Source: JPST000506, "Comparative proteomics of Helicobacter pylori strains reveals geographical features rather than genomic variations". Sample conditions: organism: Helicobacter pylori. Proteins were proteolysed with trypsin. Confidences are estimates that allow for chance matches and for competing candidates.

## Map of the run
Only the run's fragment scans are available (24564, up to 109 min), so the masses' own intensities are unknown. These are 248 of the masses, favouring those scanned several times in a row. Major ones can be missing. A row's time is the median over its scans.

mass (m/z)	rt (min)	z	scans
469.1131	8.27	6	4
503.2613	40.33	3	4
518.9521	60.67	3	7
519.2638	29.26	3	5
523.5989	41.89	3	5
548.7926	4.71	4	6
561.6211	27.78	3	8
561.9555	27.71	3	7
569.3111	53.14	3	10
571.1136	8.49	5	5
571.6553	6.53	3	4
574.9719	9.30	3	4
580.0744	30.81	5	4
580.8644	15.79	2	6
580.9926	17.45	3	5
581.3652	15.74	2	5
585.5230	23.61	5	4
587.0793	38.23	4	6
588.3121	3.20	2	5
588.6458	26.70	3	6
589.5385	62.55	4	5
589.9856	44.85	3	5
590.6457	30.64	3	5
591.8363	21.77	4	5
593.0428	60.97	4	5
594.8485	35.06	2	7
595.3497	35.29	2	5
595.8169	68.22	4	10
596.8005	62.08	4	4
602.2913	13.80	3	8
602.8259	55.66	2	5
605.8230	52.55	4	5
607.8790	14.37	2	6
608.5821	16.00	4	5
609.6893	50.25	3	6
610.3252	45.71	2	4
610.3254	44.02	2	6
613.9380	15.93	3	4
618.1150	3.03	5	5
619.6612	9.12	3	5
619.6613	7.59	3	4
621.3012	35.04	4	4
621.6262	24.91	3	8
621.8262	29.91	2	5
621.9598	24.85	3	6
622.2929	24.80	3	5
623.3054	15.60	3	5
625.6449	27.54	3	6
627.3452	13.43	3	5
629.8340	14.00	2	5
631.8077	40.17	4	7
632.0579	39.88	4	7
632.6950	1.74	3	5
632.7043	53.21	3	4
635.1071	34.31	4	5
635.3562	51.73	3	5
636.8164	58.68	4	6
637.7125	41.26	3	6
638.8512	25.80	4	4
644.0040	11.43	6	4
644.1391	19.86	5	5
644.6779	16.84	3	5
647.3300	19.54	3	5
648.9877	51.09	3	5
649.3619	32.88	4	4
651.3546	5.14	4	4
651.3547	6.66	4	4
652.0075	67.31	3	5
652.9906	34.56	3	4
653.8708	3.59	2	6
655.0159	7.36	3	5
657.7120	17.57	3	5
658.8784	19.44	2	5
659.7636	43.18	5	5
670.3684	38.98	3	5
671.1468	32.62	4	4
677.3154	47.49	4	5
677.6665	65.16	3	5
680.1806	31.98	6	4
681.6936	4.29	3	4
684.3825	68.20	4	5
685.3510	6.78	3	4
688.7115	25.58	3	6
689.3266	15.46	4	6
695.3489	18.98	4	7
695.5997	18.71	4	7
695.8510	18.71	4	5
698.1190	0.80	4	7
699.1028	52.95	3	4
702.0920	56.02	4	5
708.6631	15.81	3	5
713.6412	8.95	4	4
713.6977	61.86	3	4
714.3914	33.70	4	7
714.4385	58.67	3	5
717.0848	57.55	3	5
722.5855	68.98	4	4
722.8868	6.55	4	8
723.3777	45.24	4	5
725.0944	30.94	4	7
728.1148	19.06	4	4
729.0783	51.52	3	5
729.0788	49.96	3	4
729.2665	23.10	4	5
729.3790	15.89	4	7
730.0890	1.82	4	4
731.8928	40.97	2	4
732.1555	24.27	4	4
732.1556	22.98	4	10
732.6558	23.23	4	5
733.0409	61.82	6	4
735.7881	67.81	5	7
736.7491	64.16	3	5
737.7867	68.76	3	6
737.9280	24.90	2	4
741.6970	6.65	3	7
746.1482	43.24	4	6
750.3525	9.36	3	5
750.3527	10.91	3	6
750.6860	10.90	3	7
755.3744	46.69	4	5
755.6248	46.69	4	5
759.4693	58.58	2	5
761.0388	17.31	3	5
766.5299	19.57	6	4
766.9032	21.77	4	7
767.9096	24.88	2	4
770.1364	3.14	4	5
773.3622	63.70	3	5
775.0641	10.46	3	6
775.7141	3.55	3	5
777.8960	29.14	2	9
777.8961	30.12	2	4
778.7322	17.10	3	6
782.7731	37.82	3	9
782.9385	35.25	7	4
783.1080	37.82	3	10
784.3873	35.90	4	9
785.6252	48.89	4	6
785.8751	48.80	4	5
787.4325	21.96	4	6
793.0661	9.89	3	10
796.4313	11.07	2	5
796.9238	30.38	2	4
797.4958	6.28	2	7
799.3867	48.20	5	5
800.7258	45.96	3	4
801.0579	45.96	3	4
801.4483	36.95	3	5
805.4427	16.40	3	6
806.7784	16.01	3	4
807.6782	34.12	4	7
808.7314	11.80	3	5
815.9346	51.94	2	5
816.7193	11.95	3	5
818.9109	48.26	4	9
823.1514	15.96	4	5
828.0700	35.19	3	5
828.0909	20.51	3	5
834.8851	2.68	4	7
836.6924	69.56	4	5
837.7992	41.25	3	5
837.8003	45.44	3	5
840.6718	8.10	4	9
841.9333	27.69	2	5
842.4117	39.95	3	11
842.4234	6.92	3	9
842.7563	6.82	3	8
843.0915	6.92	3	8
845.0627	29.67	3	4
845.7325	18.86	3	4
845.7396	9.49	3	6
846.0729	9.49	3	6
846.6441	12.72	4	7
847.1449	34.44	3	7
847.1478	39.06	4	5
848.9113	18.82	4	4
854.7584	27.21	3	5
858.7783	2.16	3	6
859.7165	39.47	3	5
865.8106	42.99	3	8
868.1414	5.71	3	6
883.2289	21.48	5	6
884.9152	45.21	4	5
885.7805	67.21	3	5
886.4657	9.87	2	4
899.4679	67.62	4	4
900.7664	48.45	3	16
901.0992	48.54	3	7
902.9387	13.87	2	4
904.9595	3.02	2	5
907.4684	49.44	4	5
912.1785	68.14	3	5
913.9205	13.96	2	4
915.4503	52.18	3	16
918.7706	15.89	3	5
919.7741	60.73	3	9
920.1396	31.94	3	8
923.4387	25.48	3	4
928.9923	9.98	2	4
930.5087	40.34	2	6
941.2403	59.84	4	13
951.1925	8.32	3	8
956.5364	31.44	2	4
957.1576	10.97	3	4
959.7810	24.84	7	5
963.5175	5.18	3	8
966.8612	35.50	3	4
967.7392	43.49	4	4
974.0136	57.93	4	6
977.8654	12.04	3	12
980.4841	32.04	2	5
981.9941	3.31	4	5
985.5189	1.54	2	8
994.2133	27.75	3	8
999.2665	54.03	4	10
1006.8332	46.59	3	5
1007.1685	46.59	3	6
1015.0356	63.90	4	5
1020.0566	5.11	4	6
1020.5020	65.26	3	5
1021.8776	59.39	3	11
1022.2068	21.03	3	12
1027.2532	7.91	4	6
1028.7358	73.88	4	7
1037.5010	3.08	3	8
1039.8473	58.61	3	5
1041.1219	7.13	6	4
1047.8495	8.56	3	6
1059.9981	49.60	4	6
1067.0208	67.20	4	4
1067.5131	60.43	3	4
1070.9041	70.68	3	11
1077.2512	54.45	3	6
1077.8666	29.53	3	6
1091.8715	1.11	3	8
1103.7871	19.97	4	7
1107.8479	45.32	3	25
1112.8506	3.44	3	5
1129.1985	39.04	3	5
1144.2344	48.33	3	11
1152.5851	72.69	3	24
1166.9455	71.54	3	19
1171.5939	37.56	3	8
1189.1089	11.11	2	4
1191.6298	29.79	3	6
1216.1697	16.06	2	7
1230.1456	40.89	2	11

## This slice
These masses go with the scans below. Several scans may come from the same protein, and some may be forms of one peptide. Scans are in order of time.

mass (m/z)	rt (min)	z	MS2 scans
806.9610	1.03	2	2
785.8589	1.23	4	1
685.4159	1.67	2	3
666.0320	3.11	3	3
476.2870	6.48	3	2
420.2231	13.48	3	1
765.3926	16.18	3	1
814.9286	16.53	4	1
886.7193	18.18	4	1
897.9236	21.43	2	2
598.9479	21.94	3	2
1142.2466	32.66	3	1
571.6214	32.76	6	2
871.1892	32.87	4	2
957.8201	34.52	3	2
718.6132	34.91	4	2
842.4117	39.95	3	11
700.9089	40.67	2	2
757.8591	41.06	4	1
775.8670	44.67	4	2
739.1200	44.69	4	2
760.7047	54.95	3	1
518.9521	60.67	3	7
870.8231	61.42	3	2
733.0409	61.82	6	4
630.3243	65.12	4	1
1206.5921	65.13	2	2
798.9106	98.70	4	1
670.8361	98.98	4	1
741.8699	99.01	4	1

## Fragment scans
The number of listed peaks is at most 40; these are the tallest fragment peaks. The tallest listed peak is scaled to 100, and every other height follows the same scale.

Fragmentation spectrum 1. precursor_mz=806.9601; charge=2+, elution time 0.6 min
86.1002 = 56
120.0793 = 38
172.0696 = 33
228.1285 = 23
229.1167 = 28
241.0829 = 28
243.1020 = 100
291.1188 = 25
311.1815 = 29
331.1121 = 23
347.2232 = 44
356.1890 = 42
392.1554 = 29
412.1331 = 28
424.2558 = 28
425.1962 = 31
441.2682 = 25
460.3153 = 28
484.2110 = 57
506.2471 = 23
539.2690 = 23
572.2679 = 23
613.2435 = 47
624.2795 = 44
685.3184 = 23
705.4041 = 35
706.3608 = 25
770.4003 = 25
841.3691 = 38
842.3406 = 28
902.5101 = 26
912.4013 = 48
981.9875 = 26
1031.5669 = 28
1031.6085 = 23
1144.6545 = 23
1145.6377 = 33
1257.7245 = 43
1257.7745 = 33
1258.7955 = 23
Interpreted peaks: y(3) at 347.2232 | y(4) at 460.3153 | y(8) at 902.5101 | y(9) at 1031.5669 | y(10) at 1144.6545 | y(11) at 1257.7245 | b(2) at 172.0696 | b(4) at 356.1890
Top candidate: NGALLLEEEAILSLK, probability 99%

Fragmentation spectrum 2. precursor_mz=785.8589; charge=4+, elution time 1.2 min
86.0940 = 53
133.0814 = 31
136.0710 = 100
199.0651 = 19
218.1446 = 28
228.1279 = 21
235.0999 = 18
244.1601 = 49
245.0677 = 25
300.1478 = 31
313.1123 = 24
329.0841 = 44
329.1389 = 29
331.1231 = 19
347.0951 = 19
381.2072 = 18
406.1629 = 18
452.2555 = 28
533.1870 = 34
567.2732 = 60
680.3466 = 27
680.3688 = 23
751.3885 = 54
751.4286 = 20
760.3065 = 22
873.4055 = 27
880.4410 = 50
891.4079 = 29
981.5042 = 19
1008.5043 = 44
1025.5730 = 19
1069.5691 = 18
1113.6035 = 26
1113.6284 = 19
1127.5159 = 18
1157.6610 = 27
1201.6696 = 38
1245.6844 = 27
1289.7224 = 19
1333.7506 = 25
Interpreted peaks: y(3) at 381.2072 | y(4) at 452.2555 | y(5) at 567.2732 | y(6) at 680.3688 | y(7) at 751.3885 | y(8) at 880.4410 | y(9) at 1008.5043 | b(3) at 347.0951 | b(9) at 891.4079 | b(5)-H2O at 533.1870 | b(8)-H2O at 760.3065 | b(9)-H2O at 873.4055 | immonium L/I at 86.0940
Top candidate: EGC[+57.0215]FGLGGLYDEGLGTTQNYQEAIDAYAK, probability 90%

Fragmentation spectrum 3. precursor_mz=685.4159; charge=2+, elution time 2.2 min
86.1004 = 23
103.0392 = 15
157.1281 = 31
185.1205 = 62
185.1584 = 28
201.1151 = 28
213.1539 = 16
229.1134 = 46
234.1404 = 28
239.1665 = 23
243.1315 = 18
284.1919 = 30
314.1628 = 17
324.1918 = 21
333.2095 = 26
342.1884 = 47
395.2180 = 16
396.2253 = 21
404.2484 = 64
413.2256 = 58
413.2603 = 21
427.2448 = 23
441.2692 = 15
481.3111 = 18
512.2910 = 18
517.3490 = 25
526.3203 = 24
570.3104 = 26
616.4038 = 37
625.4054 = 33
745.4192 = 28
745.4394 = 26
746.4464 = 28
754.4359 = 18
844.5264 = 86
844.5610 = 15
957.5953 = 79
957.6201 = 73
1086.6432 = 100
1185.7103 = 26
Interpreted peaks: y(2) at 234.1404 | y(3) at 333.2095 | y(4) at 404.2484 | y(6) at 616.4038 | y(7) at 745.4394 | y(8) at 844.5264 | y(9) at 957.5953 | y(10) at 1086.6432 | y(11) at 1185.7103 | b(3) at 284.1919 | b(5) at 526.3203 | b(7) at 754.4359 | int EL at 243.1315 | int VELV at 441.2692
Top candidate: ALVELVEVLAVSK, probability 99%

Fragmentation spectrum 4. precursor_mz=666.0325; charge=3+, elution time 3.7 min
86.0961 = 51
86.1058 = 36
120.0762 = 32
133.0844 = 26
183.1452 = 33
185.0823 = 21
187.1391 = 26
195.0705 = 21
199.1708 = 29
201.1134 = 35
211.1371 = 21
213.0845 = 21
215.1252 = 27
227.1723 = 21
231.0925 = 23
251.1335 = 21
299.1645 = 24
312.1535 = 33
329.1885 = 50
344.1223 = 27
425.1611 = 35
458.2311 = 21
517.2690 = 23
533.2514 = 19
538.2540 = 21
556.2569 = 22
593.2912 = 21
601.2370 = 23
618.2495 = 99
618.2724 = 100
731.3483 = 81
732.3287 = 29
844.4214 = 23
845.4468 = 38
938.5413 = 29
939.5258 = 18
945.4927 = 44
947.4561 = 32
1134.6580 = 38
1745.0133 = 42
Interpreted peaks: y(3) at 329.1885 | y(4) at 458.2311 | y(5) at 618.2724 | y(6) at 731.3483 | y(7) at 844.4214 | y(8) at 945.4927 | b(2) at 227.1723 | b(9) at 938.5413 | y(5)-NH3 at 601.2370 | b(11)-H2O at 1134.6580 | immonium L/I at 86.0961
Top candidate: ILNALQGLDLTIIC[+57.0215]EPGR, probability 90%

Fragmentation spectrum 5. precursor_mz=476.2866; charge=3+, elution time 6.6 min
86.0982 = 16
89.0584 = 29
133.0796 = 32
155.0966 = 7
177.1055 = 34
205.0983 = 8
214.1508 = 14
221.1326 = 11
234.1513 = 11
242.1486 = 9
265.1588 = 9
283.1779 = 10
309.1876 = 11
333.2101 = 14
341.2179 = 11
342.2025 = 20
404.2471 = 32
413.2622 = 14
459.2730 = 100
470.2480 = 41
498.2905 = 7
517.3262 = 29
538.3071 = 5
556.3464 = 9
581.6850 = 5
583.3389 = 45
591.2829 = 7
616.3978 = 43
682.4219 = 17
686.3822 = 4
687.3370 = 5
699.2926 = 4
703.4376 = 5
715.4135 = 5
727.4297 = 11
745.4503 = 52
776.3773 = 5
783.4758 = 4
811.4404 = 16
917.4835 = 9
Relative to scan 3, this peptide measures about 57.02 Da heavier. Recurring here: scan 3's y(3), y(4), y(6) and y(7). Moved by the same mass: that scan's b(3) to 341.2179, b(5) to 583.3389, b(7) to 811.4404.
Interpreted peaks: y(3) at 333.2101 | y(4) at 404.2471 | y(5) at 517.3262 | y(6) at 616.3978 | y(7) at 745.4503 | b(2) at 242.1486 | b(3) at 341.2179 | b(4) at 470.2480 | b(5) at 583.3389 | b(6) at 682.4219 | b(7) at 811.4404 | y(7)-H2O at 727.4297 | a(2) at 214.1508 | int LVE at 342.2025 | immonium L/I at 86.0982
Top candidate: [+57.0215]-ALVELVEVLAVSK, probability 75%

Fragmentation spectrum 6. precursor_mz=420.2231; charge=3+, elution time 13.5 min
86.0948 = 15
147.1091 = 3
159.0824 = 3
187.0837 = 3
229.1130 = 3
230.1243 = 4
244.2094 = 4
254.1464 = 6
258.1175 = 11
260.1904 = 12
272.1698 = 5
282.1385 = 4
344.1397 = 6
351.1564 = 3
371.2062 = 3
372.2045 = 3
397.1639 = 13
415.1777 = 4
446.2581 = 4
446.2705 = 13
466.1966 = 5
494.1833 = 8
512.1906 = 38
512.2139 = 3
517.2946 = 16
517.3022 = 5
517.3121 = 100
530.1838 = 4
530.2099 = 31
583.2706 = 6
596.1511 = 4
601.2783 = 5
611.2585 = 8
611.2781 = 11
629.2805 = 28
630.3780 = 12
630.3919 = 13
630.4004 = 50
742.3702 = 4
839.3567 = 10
Interpreted peaks: y(3) at 446.2705 | y(4) at 517.3121 | y(5) at 630.4004 | b(4) at 415.1777 | b(5) at 530.2099 | b(6) at 629.2805 | b(7) at 742.3702 | b(4)-H2O at 397.1639 | b(5)-H2O at 512.1906 | b(6)-H2O at 611.2585 | int IAW at 371.2062 | immonium L/I at 86.0948
Top candidate: EGLDDVIAWIK, probability 99%

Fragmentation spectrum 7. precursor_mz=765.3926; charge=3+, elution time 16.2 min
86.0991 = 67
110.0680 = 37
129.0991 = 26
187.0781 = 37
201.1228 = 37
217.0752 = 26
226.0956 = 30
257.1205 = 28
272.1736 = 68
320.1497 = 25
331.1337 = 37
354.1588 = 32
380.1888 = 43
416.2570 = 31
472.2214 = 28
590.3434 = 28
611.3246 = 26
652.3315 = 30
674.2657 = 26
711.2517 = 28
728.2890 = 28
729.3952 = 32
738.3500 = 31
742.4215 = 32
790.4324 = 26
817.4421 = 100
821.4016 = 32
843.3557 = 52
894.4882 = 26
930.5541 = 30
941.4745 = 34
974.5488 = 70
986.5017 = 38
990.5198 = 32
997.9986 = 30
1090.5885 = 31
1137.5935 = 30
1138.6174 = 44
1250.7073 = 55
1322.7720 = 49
Interpreted peaks: y(5) at 590.3434 | y(9) at 974.5488 | y(10) at 1137.5935 | y(11) at 1250.7073 | y(18)^2 at 997.9986 | a(2) at 272.1736 | immonium L/I at 86.0991
Top candidate: LWDSDNEIALYGVLDSLDKK, probability 90%

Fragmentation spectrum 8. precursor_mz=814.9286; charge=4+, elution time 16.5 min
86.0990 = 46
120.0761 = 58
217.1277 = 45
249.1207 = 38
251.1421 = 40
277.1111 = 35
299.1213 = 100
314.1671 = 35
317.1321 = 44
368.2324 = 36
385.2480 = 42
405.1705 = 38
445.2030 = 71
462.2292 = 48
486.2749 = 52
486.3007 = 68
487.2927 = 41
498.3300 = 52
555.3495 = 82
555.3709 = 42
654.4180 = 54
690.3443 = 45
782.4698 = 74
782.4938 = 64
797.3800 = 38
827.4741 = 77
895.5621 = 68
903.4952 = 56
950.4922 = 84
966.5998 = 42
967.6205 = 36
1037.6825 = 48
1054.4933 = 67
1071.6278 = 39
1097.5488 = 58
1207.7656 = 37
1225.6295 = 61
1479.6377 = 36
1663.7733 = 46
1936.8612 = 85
Interpreted peaks: y(4) at 498.3300 | y(5) at 555.3709 | y(6) at 654.4180 | y(7) at 782.4938 | y(8) at 895.5621 | y(9) at 966.5998 | y(12) at 1207.7656 | b(12) at 1479.6377 | b(14) at 1663.7733 | b(17) at 1936.8612 | y(3)-NH3 at 368.2324 | immonium L/I at 86.0990
Top candidate: LHQQLDDMHETMIASEGIGLAAIQVGLPLR, probability 85%

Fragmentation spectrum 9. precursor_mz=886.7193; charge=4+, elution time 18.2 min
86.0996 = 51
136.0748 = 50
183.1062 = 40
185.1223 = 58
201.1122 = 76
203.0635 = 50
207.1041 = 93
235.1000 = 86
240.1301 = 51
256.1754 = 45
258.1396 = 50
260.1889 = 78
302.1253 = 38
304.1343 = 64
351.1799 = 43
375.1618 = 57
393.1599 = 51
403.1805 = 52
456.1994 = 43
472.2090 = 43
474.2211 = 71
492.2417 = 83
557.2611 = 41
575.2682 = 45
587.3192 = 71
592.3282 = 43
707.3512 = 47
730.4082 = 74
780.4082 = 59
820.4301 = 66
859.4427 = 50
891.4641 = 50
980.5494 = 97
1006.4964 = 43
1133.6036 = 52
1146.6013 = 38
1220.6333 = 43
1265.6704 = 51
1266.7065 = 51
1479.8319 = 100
Interpreted peaks: no ion series assigned
Top candidate: unknown

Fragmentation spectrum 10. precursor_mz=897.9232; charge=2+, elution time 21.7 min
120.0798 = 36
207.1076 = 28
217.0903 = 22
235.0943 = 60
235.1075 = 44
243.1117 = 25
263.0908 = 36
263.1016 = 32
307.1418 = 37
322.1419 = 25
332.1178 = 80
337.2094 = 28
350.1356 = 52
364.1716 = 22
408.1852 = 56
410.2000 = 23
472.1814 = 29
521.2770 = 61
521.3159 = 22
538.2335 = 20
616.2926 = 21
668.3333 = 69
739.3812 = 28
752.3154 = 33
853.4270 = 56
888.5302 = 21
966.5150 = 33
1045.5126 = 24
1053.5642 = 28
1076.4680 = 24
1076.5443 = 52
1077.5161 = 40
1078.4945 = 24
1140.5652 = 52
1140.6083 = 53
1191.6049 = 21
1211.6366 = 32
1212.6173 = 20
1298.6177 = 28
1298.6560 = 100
Interpreted peaks: y(2) at 307.1418 | y(3) at 408.1852 | y(4) at 521.2770 | y(5) at 668.3333 | y(6) at 739.3812 | y(7) at 853.4270 | y(8) at 966.5150 | y(10) at 1140.5652 | y(12) at 1298.6560 | b(2) at 263.1016 | b(3) at 350.1356 | b(3)-H2O at 332.1178 | a(2) at 235.1075 | a(3) at 322.1419 | immonium F at 120.0798
Top candidate: DFSFSASSLNAFLTC[+57.0215]K, probability 99%

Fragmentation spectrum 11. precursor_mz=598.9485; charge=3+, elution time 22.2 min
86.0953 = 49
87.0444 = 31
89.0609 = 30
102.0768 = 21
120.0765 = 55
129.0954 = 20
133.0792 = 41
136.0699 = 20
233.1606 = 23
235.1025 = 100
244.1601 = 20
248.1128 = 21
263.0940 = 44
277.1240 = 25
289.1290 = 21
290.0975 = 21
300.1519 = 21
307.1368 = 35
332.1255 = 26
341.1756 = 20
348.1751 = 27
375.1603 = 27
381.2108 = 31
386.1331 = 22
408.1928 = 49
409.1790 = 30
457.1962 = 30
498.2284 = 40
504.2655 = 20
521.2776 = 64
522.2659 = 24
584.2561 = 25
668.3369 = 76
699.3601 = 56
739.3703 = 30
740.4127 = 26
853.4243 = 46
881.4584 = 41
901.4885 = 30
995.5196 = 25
Same neutral mass as scan 10, in a different charge state. The peaks in common include that scan's y(3), y(4), y(5), y(6) and y(7).
Interpreted peaks: y(3) at 408.1928 | y(4) at 521.2776 | y(5) at 668.3369 | y(6) at 739.3703 | y(7) at 853.4243 | b(3)-H2O at 332.1255 | immonium L/I at 86.0953
Top candidate: DFSFSASSLNAFLTC[+57.0215]K, probability 90%

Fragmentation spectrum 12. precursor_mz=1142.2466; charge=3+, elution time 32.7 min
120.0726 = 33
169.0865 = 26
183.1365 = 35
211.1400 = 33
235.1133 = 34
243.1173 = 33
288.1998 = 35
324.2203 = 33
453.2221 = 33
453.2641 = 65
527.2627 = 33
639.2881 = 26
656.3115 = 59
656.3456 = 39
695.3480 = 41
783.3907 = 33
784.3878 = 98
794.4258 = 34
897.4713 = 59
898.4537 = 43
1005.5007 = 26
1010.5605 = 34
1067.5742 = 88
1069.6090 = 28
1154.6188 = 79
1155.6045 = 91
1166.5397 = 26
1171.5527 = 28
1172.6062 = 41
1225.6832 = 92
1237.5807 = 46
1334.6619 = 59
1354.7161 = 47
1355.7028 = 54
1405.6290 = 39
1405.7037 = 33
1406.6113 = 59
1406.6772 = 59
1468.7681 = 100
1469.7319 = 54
Interpreted peaks: y(2) at 288.1998 | y(6) at 784.3878 | y(7) at 897.4713 | y(8) at 1010.5605 | y(9) at 1067.5742 | y(10) at 1154.6188 | y(12) at 1354.7161 | b(4) at 453.2221 | b(6) at 695.3480 | b(10) at 1171.5527 | b(12) at 1405.6290 | int HFLE at 527.2627
Top candidate: APHFLESFQNYAPLLEVNEASGLLQC[+57.0215]AHLR, probability 90%

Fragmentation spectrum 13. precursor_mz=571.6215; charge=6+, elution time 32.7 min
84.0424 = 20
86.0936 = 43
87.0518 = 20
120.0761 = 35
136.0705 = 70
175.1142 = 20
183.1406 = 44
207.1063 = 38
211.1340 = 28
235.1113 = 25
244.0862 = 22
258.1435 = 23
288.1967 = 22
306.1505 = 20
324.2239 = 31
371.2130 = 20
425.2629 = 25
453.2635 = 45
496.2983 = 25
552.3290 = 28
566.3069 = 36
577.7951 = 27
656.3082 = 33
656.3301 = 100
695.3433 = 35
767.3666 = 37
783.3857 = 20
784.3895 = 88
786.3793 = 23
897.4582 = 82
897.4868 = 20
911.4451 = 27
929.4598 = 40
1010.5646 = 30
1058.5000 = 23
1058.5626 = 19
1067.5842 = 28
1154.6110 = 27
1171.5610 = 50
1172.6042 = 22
The same neutral mass as scan 12, in a different charge state and at about the same time. The peaks in common include scan 12's b(6), b(10), y(6), y(7), y(8), y(9) and y(10).
Interpreted peaks: y(3) at 425.2629 | y(4) at 496.2983 | y(5) at 656.3301 | y(6) at 784.3895 | y(7) at 897.4582 | y(8) at 1010.5646 | y(9) at 1067.5842 | y(10) at 1154.6110 | b(3) at 306.1505 | b(5) at 566.3069 | b(6) at 695.3433 | b(8) at 929.4598 | b(10) at 1171.5610 | y(6)-NH3 at 767.3666 | b(8)-H2O at 911.4451 | int SGL at 258.1435 | immonium L/I at 86.0936
Top candidate: APHFLESFQNYAPLLEVNEASGLLQC[+57.0215]AHLR, probability 90%

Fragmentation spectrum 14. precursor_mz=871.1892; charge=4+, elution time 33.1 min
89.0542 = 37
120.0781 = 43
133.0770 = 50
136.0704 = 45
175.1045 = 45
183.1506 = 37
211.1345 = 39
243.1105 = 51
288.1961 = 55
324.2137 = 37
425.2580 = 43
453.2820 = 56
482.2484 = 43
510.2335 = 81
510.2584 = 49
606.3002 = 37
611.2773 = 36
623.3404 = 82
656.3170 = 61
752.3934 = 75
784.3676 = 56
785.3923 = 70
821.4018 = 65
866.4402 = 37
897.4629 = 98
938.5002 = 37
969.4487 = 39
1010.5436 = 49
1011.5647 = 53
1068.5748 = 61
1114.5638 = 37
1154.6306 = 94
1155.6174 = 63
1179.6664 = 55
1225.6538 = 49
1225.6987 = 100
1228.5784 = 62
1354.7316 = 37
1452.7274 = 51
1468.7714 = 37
Interpreted peaks: y(3) at 425.2580 | y(5) at 656.3170 | y(7) at 897.4629 | y(8) at 1010.5436 | y(10) at 1154.6306 | y(11) at 1225.6538 | b(5) at 623.3404 | b(10) at 1228.5784 | b(7)-H2O at 821.4018 | immonium F at 120.0781
Top candidate: APH[+57.0215]FLESFQNYAPLLEVNEASGLLQC[+57.0215]AHLR, probability 20% or [+57.0215]-APHFLESFQNYAPLLEVNEASGLLQC[+57.0215]AHLR, probability 5%
The site of the modification is ambiguous.

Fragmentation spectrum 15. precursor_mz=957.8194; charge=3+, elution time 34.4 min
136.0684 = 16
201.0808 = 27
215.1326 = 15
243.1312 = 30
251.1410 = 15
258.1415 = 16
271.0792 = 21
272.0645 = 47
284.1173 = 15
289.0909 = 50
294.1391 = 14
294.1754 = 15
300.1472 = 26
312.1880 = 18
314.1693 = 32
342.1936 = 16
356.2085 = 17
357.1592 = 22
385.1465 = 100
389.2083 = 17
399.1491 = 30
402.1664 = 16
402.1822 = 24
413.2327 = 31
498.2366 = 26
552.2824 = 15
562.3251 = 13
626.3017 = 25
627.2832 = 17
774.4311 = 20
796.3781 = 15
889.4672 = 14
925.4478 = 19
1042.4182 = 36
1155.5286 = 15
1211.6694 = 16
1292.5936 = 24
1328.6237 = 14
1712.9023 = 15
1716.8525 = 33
Interpreted peaks: y(3) at 389.2083 | y(4) at 552.2824 | y(8) at 1042.4182 | y(9) at 1155.5286 | y(10) at 1292.5936 | y(14) at 1716.8525 | b(2) at 289.0909 | b(3) at 402.1822 | y(2)-NH3 at 258.1415 | b(2)-NH3 at 272.0645 | b(3)-NH3 at 385.1465 | b(4)-NH3 at 498.2366 | b(5)-H2O at 626.3017 | b(5)-NH3 at 627.2832 | b(8)-H2O at 925.4478
Top candidate: QC[+57.0215]LLEVAELVPITLHLSC[+57.0215]DQYNQK, probability 90%

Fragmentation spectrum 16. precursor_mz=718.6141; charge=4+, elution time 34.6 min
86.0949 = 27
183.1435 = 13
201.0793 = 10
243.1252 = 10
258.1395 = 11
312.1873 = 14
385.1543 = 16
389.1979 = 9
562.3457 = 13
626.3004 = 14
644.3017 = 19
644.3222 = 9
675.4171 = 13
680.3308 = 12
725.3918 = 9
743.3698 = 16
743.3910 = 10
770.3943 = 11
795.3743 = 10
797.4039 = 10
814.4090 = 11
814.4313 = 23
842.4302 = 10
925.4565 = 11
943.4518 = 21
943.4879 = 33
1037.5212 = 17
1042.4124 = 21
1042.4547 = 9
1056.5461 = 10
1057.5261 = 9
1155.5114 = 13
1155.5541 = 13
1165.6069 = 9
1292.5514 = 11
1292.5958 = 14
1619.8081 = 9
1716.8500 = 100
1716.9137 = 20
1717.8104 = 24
Same neutral mass as scan 15, in a different charge state and at about the same time. Shared peaks include that scan's y(8), y(9) and y(14).
Interpreted peaks: y(5) at 680.3308 | y(6) at 795.3743 | y(8) at 1042.4124 | y(9) at 1155.5114 | y(10) at 1292.5514 | y(13) at 1619.8081 | y(14) at 1716.8500 | y(19)^3 at 743.3910 | b(5) at 644.3017 | b(6) at 743.3698 | b(7) at 814.4090 | b(8) at 943.4518 | b(9) at 1056.5461 | b(15) at 1716.9137 | b(3)-NH3 at 385.1543 | b(5)-H2O at 626.3004 | b(8)-H2O at 925.4565 | int PITLHL at 675.4171 | immonium L/I at 86.0949
Top candidate: QC[+57.0215]LLEVAELVPITLHLSC[+57.0215]DQYNQK, probability 99%

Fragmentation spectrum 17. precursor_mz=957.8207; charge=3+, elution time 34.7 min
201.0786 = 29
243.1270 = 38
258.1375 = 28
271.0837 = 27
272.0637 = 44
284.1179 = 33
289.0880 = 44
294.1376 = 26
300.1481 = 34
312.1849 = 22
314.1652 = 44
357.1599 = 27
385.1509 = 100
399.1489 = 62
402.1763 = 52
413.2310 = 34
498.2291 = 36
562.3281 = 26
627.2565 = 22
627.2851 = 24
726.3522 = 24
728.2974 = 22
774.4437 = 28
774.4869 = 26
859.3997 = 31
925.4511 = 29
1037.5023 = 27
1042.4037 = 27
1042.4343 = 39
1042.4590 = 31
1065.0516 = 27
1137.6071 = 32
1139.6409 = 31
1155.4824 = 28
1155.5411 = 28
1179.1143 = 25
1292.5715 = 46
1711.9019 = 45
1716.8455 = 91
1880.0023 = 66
The same precursor as scan 15 and at about the same time. Shared peaks include that scan's b(3), y(8), y(10) and y(14).
Interpreted peaks: y(8) at 1042.4343 | y(10) at 1292.5715 | y(14) at 1716.8455 | y(18)^2 at 1065.0516 | y(20)^2 at 1179.1143 | b(3) at 402.1763 | b(2)-H2O at 271.0837 | b(3)-NH3 at 385.1509 | b(4)-NH3 at 498.2291 | b(5)-NH3 at 627.2851 | b(6)-NH3 at 726.3522 | b(8)-H2O at 925.4511 | b(10)-H2O at 1137.6071
Top candidate: QC[+57.0215]LLEVAELVPITLHLSC[+57.0215]DQYNQK, probability 90%

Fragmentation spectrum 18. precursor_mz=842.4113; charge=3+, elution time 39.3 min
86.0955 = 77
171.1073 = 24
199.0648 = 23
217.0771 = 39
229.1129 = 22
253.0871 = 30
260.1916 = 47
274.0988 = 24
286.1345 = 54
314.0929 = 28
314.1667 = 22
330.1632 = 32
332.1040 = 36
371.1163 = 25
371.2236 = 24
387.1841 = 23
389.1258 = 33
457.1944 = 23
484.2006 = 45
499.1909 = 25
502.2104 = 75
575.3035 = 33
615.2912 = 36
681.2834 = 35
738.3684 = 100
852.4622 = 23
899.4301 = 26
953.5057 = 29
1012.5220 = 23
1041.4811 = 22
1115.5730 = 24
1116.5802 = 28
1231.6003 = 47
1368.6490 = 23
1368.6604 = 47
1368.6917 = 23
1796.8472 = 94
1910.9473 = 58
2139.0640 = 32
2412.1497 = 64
Interpreted peaks: no ion series assigned
Top candidate: unassigned

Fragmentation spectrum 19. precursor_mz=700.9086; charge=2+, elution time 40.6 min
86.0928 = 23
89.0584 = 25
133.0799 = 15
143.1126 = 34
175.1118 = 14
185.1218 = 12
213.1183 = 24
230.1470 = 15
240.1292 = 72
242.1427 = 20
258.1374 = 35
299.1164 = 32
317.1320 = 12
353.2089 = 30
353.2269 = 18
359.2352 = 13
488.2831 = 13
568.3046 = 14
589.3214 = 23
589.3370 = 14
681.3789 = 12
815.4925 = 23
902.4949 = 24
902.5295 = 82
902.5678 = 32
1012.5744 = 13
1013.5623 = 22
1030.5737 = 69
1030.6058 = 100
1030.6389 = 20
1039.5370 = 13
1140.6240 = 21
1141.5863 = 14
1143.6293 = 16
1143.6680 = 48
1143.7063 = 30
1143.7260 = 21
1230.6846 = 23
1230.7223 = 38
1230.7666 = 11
Interpreted peaks: y(3) at 359.2352 | y(4) at 488.2831 | y(5) at 589.3370 | y(7) at 815.4925 | y(8) at 902.5295 | y(9) at 1030.5737 | y(10) at 1143.6680 | y(11) at 1230.7223 | y(9)-H2O at 1012.5744 | y(9)-NH3 at 1013.5623 | b(5)-H2O at 568.3046 | a(2) at 230.1470
Top candidate: [+57.0215]-LSIQSILTEALR, probability 85%

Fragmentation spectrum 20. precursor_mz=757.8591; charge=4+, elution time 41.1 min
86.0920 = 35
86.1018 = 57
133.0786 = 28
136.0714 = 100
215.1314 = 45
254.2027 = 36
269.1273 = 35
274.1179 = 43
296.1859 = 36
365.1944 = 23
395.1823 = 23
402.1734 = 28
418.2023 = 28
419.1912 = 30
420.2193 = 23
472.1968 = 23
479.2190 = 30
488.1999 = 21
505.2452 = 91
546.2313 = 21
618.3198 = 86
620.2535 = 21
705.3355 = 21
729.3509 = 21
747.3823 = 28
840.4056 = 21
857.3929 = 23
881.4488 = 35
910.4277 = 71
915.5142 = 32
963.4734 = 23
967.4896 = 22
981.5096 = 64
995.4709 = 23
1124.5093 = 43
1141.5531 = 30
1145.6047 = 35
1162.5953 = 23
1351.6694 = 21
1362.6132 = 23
Interpreted peaks: y(4) at 418.2023 | y(5) at 505.2452 | y(6) at 618.3198 | y(8) at 910.4277 | b(2) at 274.1179 | b(18)^2 at 1141.5531 | y(7)-H2O at 729.3509 | int LNH at 365.1944
Top candidate: LC[+57.0215]LEEVC[+57.0215]LNHELLNFYAYELSGGER, probability 90%

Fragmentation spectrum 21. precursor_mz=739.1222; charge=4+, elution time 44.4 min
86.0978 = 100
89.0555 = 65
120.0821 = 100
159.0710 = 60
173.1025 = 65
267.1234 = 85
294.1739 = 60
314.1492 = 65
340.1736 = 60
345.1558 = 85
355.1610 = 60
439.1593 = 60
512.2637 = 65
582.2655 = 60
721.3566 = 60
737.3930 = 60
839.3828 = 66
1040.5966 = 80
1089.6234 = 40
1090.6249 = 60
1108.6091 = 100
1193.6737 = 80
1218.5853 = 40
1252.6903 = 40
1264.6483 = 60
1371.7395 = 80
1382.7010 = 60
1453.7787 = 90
Interpreted peaks: no ion series assigned
Top candidate: not identified

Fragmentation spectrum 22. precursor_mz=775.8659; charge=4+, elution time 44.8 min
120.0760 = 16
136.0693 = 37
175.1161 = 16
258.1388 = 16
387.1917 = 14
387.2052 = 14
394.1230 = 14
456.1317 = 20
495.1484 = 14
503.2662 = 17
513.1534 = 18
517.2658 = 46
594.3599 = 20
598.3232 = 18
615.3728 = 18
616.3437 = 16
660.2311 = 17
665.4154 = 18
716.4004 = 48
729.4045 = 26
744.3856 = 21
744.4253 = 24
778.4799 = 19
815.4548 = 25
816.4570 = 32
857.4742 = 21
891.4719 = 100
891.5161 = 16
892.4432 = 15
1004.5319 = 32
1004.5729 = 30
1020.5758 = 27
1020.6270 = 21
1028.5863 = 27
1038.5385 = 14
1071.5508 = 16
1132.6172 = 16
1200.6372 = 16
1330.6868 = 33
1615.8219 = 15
Interpreted peaks: no ion series assigned
Top candidate: not identified

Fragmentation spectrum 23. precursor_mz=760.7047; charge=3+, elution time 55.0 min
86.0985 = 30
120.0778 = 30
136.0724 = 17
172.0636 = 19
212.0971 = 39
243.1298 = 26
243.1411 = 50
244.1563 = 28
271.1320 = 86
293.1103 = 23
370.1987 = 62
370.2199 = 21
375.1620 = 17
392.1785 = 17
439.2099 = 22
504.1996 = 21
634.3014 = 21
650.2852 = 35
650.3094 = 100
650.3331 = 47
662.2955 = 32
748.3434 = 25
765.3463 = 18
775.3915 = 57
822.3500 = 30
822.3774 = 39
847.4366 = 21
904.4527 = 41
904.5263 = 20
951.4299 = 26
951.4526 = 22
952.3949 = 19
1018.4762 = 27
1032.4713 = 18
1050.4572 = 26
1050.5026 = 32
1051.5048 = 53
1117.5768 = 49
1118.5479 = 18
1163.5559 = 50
Interpreted peaks: no ion series assigned
Top candidate: unidentified

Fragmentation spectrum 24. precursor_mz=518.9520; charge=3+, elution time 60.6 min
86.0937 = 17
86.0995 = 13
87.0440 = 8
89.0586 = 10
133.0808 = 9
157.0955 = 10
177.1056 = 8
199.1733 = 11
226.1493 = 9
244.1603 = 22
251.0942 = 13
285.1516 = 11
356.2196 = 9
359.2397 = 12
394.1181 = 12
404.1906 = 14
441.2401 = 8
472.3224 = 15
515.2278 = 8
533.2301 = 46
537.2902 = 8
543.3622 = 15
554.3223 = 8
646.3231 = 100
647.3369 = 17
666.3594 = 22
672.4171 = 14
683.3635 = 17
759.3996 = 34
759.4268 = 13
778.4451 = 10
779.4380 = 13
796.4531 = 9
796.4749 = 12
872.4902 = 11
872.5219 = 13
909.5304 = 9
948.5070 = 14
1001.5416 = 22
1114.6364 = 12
Interpreted peaks: no ion series assigned
Top candidate: no peptide assigned

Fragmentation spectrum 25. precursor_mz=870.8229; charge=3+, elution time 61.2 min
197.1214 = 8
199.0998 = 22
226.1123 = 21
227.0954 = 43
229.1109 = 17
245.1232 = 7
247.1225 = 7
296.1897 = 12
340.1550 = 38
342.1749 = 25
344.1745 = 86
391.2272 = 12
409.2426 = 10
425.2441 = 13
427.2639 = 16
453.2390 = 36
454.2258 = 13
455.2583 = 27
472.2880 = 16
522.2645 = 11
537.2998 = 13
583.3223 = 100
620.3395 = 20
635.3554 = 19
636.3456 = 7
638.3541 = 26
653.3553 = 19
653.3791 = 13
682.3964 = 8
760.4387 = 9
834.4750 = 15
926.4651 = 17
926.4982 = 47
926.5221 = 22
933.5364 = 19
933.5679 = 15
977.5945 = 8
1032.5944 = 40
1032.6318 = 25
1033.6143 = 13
Interpreted peaks: no ion series assigned
Top candidate: none found

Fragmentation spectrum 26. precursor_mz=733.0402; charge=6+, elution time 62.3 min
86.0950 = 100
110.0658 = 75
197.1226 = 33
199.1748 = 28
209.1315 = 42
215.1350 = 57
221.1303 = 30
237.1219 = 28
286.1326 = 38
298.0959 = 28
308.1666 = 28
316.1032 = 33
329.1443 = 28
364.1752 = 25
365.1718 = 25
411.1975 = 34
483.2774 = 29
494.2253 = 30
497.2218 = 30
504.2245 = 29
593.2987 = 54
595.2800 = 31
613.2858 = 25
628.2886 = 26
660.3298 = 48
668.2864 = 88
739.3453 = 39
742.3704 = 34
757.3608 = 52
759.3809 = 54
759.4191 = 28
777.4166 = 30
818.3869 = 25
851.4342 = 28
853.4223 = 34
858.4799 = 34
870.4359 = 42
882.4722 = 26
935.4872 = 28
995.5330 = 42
Interpreted peaks: no ion series assigned
Top candidate: no reliable match

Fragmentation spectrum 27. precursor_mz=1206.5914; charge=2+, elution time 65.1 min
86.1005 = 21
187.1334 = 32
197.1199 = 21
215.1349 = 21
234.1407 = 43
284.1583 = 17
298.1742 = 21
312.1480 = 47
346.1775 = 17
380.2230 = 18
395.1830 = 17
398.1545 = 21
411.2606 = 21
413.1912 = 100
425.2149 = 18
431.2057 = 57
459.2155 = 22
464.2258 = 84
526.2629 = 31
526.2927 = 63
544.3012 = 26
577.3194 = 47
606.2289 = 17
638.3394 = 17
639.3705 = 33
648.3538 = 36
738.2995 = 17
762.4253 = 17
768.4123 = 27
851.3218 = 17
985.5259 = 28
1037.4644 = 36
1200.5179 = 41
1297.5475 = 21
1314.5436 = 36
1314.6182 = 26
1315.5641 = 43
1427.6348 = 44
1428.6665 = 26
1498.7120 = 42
Interpreted peaks: y(2) at 234.1407 | y(5) at 577.3194 | y(6) at 648.3538 | y(9) at 1037.4644 | y(10) at 1200.5179 | y(11) at 1314.5436 | y(12) at 1427.6348 | y(13) at 1498.7120 | b(4) at 431.2057 | b(5) at 544.3012 | b(9) at 985.5259 | y(11)-NH3 at 1297.5475 | b(5)-H2O at 526.2927 | b(6)-H2O at 639.3705 | b(7)-H2O at 768.4123
Top candidate: DTITLLEQAINYC[+57.0215]DNAITESK, probability 55% or DTLTLLEQAINYC[+57.0215]DNAITESK, probability 40%
I/L variants: identical fragment masses.

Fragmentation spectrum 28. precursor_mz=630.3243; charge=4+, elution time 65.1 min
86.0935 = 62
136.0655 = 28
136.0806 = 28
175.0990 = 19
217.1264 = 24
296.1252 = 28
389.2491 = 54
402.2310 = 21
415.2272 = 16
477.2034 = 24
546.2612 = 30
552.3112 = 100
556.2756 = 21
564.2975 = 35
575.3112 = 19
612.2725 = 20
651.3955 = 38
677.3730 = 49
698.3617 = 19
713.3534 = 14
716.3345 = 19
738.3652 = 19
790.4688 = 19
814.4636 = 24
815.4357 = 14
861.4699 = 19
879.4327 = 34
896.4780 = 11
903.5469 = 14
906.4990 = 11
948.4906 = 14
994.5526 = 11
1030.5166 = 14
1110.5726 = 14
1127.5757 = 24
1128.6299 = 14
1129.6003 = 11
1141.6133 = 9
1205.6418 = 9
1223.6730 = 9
Interpreted peaks: y(3) at 389.2491 | y(4) at 552.3112 | y(8) at 1030.5166 | y(9) at 1127.5757 | y(9)^2 at 564.2975 | b(5) at 546.2612 | b(8) at 879.4327 | b(7)-H2O at 698.3617 | immonium L/I at 86.0935
Top candidate: SDPFVGLYLLQGTPSEYVYTLR, probability 85%

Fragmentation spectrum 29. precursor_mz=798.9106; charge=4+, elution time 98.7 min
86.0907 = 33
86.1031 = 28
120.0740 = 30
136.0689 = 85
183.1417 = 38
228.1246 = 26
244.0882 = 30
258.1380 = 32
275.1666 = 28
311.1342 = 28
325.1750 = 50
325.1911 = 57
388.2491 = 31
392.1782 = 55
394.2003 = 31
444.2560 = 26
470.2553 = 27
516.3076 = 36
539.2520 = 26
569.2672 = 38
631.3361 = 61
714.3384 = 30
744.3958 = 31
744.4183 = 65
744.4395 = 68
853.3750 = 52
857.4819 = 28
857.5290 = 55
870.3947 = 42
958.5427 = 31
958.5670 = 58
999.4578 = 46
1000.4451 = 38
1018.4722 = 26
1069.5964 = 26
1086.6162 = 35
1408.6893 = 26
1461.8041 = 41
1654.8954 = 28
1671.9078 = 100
Interpreted peaks: y(2) at 275.1666 | y(3) at 388.2491 | y(4) at 516.3076 | y(5) at 631.3361 | y(6) at 744.4183 | y(8) at 958.5670 | y(9) at 1086.6162 | y(14) at 1671.9078 | b(7) at 870.3947 | y(2)-NH3 at 258.1380 | y(9)-NH3 at 1069.5964 | y(14)-NH3 at 1654.8954 | b(7)-NH3 at 853.3750 | b(8)-H2O at 999.4578 | b(8)-NH3 at 1000.4451 | int YLD at 392.1782 | int LLDQ at 470.2553
Top candidate: LNTTYNYFYLDLPLNFNQTLLDQIQK, probability 90%

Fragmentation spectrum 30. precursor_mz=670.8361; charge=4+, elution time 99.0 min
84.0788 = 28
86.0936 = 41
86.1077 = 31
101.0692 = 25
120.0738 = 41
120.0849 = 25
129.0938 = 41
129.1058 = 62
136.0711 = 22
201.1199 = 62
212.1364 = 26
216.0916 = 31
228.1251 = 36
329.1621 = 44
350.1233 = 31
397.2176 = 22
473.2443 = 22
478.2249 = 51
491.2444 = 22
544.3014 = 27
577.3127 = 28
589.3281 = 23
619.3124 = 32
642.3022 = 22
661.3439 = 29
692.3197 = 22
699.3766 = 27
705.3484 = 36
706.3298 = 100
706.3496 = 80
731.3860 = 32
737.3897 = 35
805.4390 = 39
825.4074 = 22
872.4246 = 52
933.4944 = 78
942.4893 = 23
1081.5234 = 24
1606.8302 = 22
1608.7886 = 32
Interpreted peaks: no ion series assigned
Top candidate: none found

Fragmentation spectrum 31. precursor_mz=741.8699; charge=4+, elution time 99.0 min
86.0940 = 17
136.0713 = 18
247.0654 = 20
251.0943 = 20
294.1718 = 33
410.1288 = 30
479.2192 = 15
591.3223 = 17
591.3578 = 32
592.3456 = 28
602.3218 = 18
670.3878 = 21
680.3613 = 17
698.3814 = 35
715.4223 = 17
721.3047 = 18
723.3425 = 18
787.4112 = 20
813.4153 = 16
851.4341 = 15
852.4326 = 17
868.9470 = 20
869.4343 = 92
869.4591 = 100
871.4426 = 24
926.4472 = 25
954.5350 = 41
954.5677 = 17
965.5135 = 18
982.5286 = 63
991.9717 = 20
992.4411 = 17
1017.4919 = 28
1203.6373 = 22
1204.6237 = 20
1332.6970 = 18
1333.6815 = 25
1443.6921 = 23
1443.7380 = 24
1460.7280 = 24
Interpreted peaks: y(5) at 591.3578 | y(11) at 1203.6373 | y(11)^2 at 602.3218 | y(12) at 1332.6970 | y(13) at 1460.7280 | y(14)^2 at 787.4112 | y(15)^2 at 868.9470 | y(16)^2 at 926.4472 | y(17)^2 at 991.9717 | b(6) at 698.3814 | b(8) at 869.4591 | b(9) at 982.5286 | y(13)-NH3 at 1443.6921 | b(6)-H2O at 680.3613 | b(8)-H2O at 851.4341 | b(8)-NH3 at 852.4326 | b(9)-NH3 at 965.5135 | immonium L/I at 86.0940
Top candidate: ELRDALNGIMDYLQESVGTHMPSIFK, probability 90%

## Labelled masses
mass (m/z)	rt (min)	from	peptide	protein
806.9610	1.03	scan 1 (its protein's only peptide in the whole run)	NGALLLEEEAILSLK	hydroxymethylpyrimidine kinase (A0A4Y4XHJ7) (rests on one peptide)
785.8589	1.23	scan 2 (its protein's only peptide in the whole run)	EGC[+57.0215]FGLGGLYDEGLGTTQNYQEAIDAYAK	hcpE (rests on one peptide)
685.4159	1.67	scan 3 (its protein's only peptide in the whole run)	ALVELVEVLAVSK	rplU (rests on one peptide)
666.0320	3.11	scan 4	ILNALQGLDLTIIC[+57.0215]EPGR	lysA
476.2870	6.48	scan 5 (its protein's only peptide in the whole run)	[+57.0215]-ALVELVEVLAVSK (uncertain)	rplU, if the peptide is right (rests on one peptide)
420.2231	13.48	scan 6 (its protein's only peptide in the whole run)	EGLDDVIAWIK	ureG (rests on one peptide)
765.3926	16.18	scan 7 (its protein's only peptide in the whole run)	LWDSDNEIALYGVLDSLDKK	C1IM2 (rests on one peptide)
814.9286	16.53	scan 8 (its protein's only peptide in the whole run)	LHQQLDDMHETMIASEGIGLAAIQVGLPLR	def (rests on one peptide)
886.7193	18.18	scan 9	no label	-
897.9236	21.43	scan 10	DFSFSASSLNAFLTC[+57.0215]K	Exonuclease (A0ABD7CBT4)
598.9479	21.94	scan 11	DFSFSASSLNAFLTC[+57.0215]K	Exonuclease (A0ABD7CBT4)
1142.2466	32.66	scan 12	APHFLESFQNYAPLLEVNEASGLLQC[+57.0215]AHLR	DUF5644 domain-containing protein (A0A7K1NYY0)
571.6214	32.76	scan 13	APHFLESFQNYAPLLEVNEASGLLQC[+57.0215]AHLR	DUF5644 domain-containing protein (A0A7K1NYY0)
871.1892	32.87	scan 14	APH[+57.0215]FLESFQNYAPLLEVNEASGLLQC[+57.0215]AHLR (only a guess)	DUF5644 domain-containing protein (A0A7K1NYY0), if the peptide is right
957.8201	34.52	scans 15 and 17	QC[+57.0215]LLEVAELVPITLHLSC[+57.0215]DQYNQK	Exonuclease (A0ABD7CBT4)
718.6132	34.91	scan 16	QC[+57.0215]LLEVAELVPITLHLSC[+57.0215]DQYNQK	Exonuclease (A0ABD7CBT4)
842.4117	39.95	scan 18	no label	-
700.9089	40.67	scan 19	[+57.0215]-LSIQSILTEALR	ABC transporter ATP-binding protein (A0A7K1NYK4)
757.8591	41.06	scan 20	LC[+57.0215]LEEVC[+57.0215]LNHELLNFYAYELSGGER	ABC transporter ATP-binding protein (A0A7K1NYK4)
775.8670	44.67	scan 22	no label	-
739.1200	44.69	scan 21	no label	-
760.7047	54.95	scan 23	no label	-
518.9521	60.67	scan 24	no label	-
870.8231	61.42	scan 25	no label	-
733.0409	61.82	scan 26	no label	-
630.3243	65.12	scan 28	SDPFVGLYLLQGTPSEYVYTLR	-
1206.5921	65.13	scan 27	DTITLLEQAINYC[+57.0215]DNAITESK (I or L uncertain)	dnaX
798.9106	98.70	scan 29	LNTTYNYFYLDLPLNFNQTLLDQIQK	Insulinase family protein (A0AAE7TSN3)
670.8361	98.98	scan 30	no label	-
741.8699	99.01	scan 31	ELRDALNGIMDYLQESVGTHMPSIFK	Methyl-accepting chemotaxis protein (A0A3N5CDL4)

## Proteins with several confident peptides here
- Scans 10, 11, 15, 16 and 17: 2 peptides of Exonuclease (HGK51_01825, A0ABD7CBT4). These scans cover residues 185-208 and 527-542 of its 778 residues.
- Scans 19 and 20: 2 peptides of ABC transporter ATP-binding protein (F7218_00745, A0A7K1NYK4). These scans cover residues 365-376 and 393-417 of its 516 residues.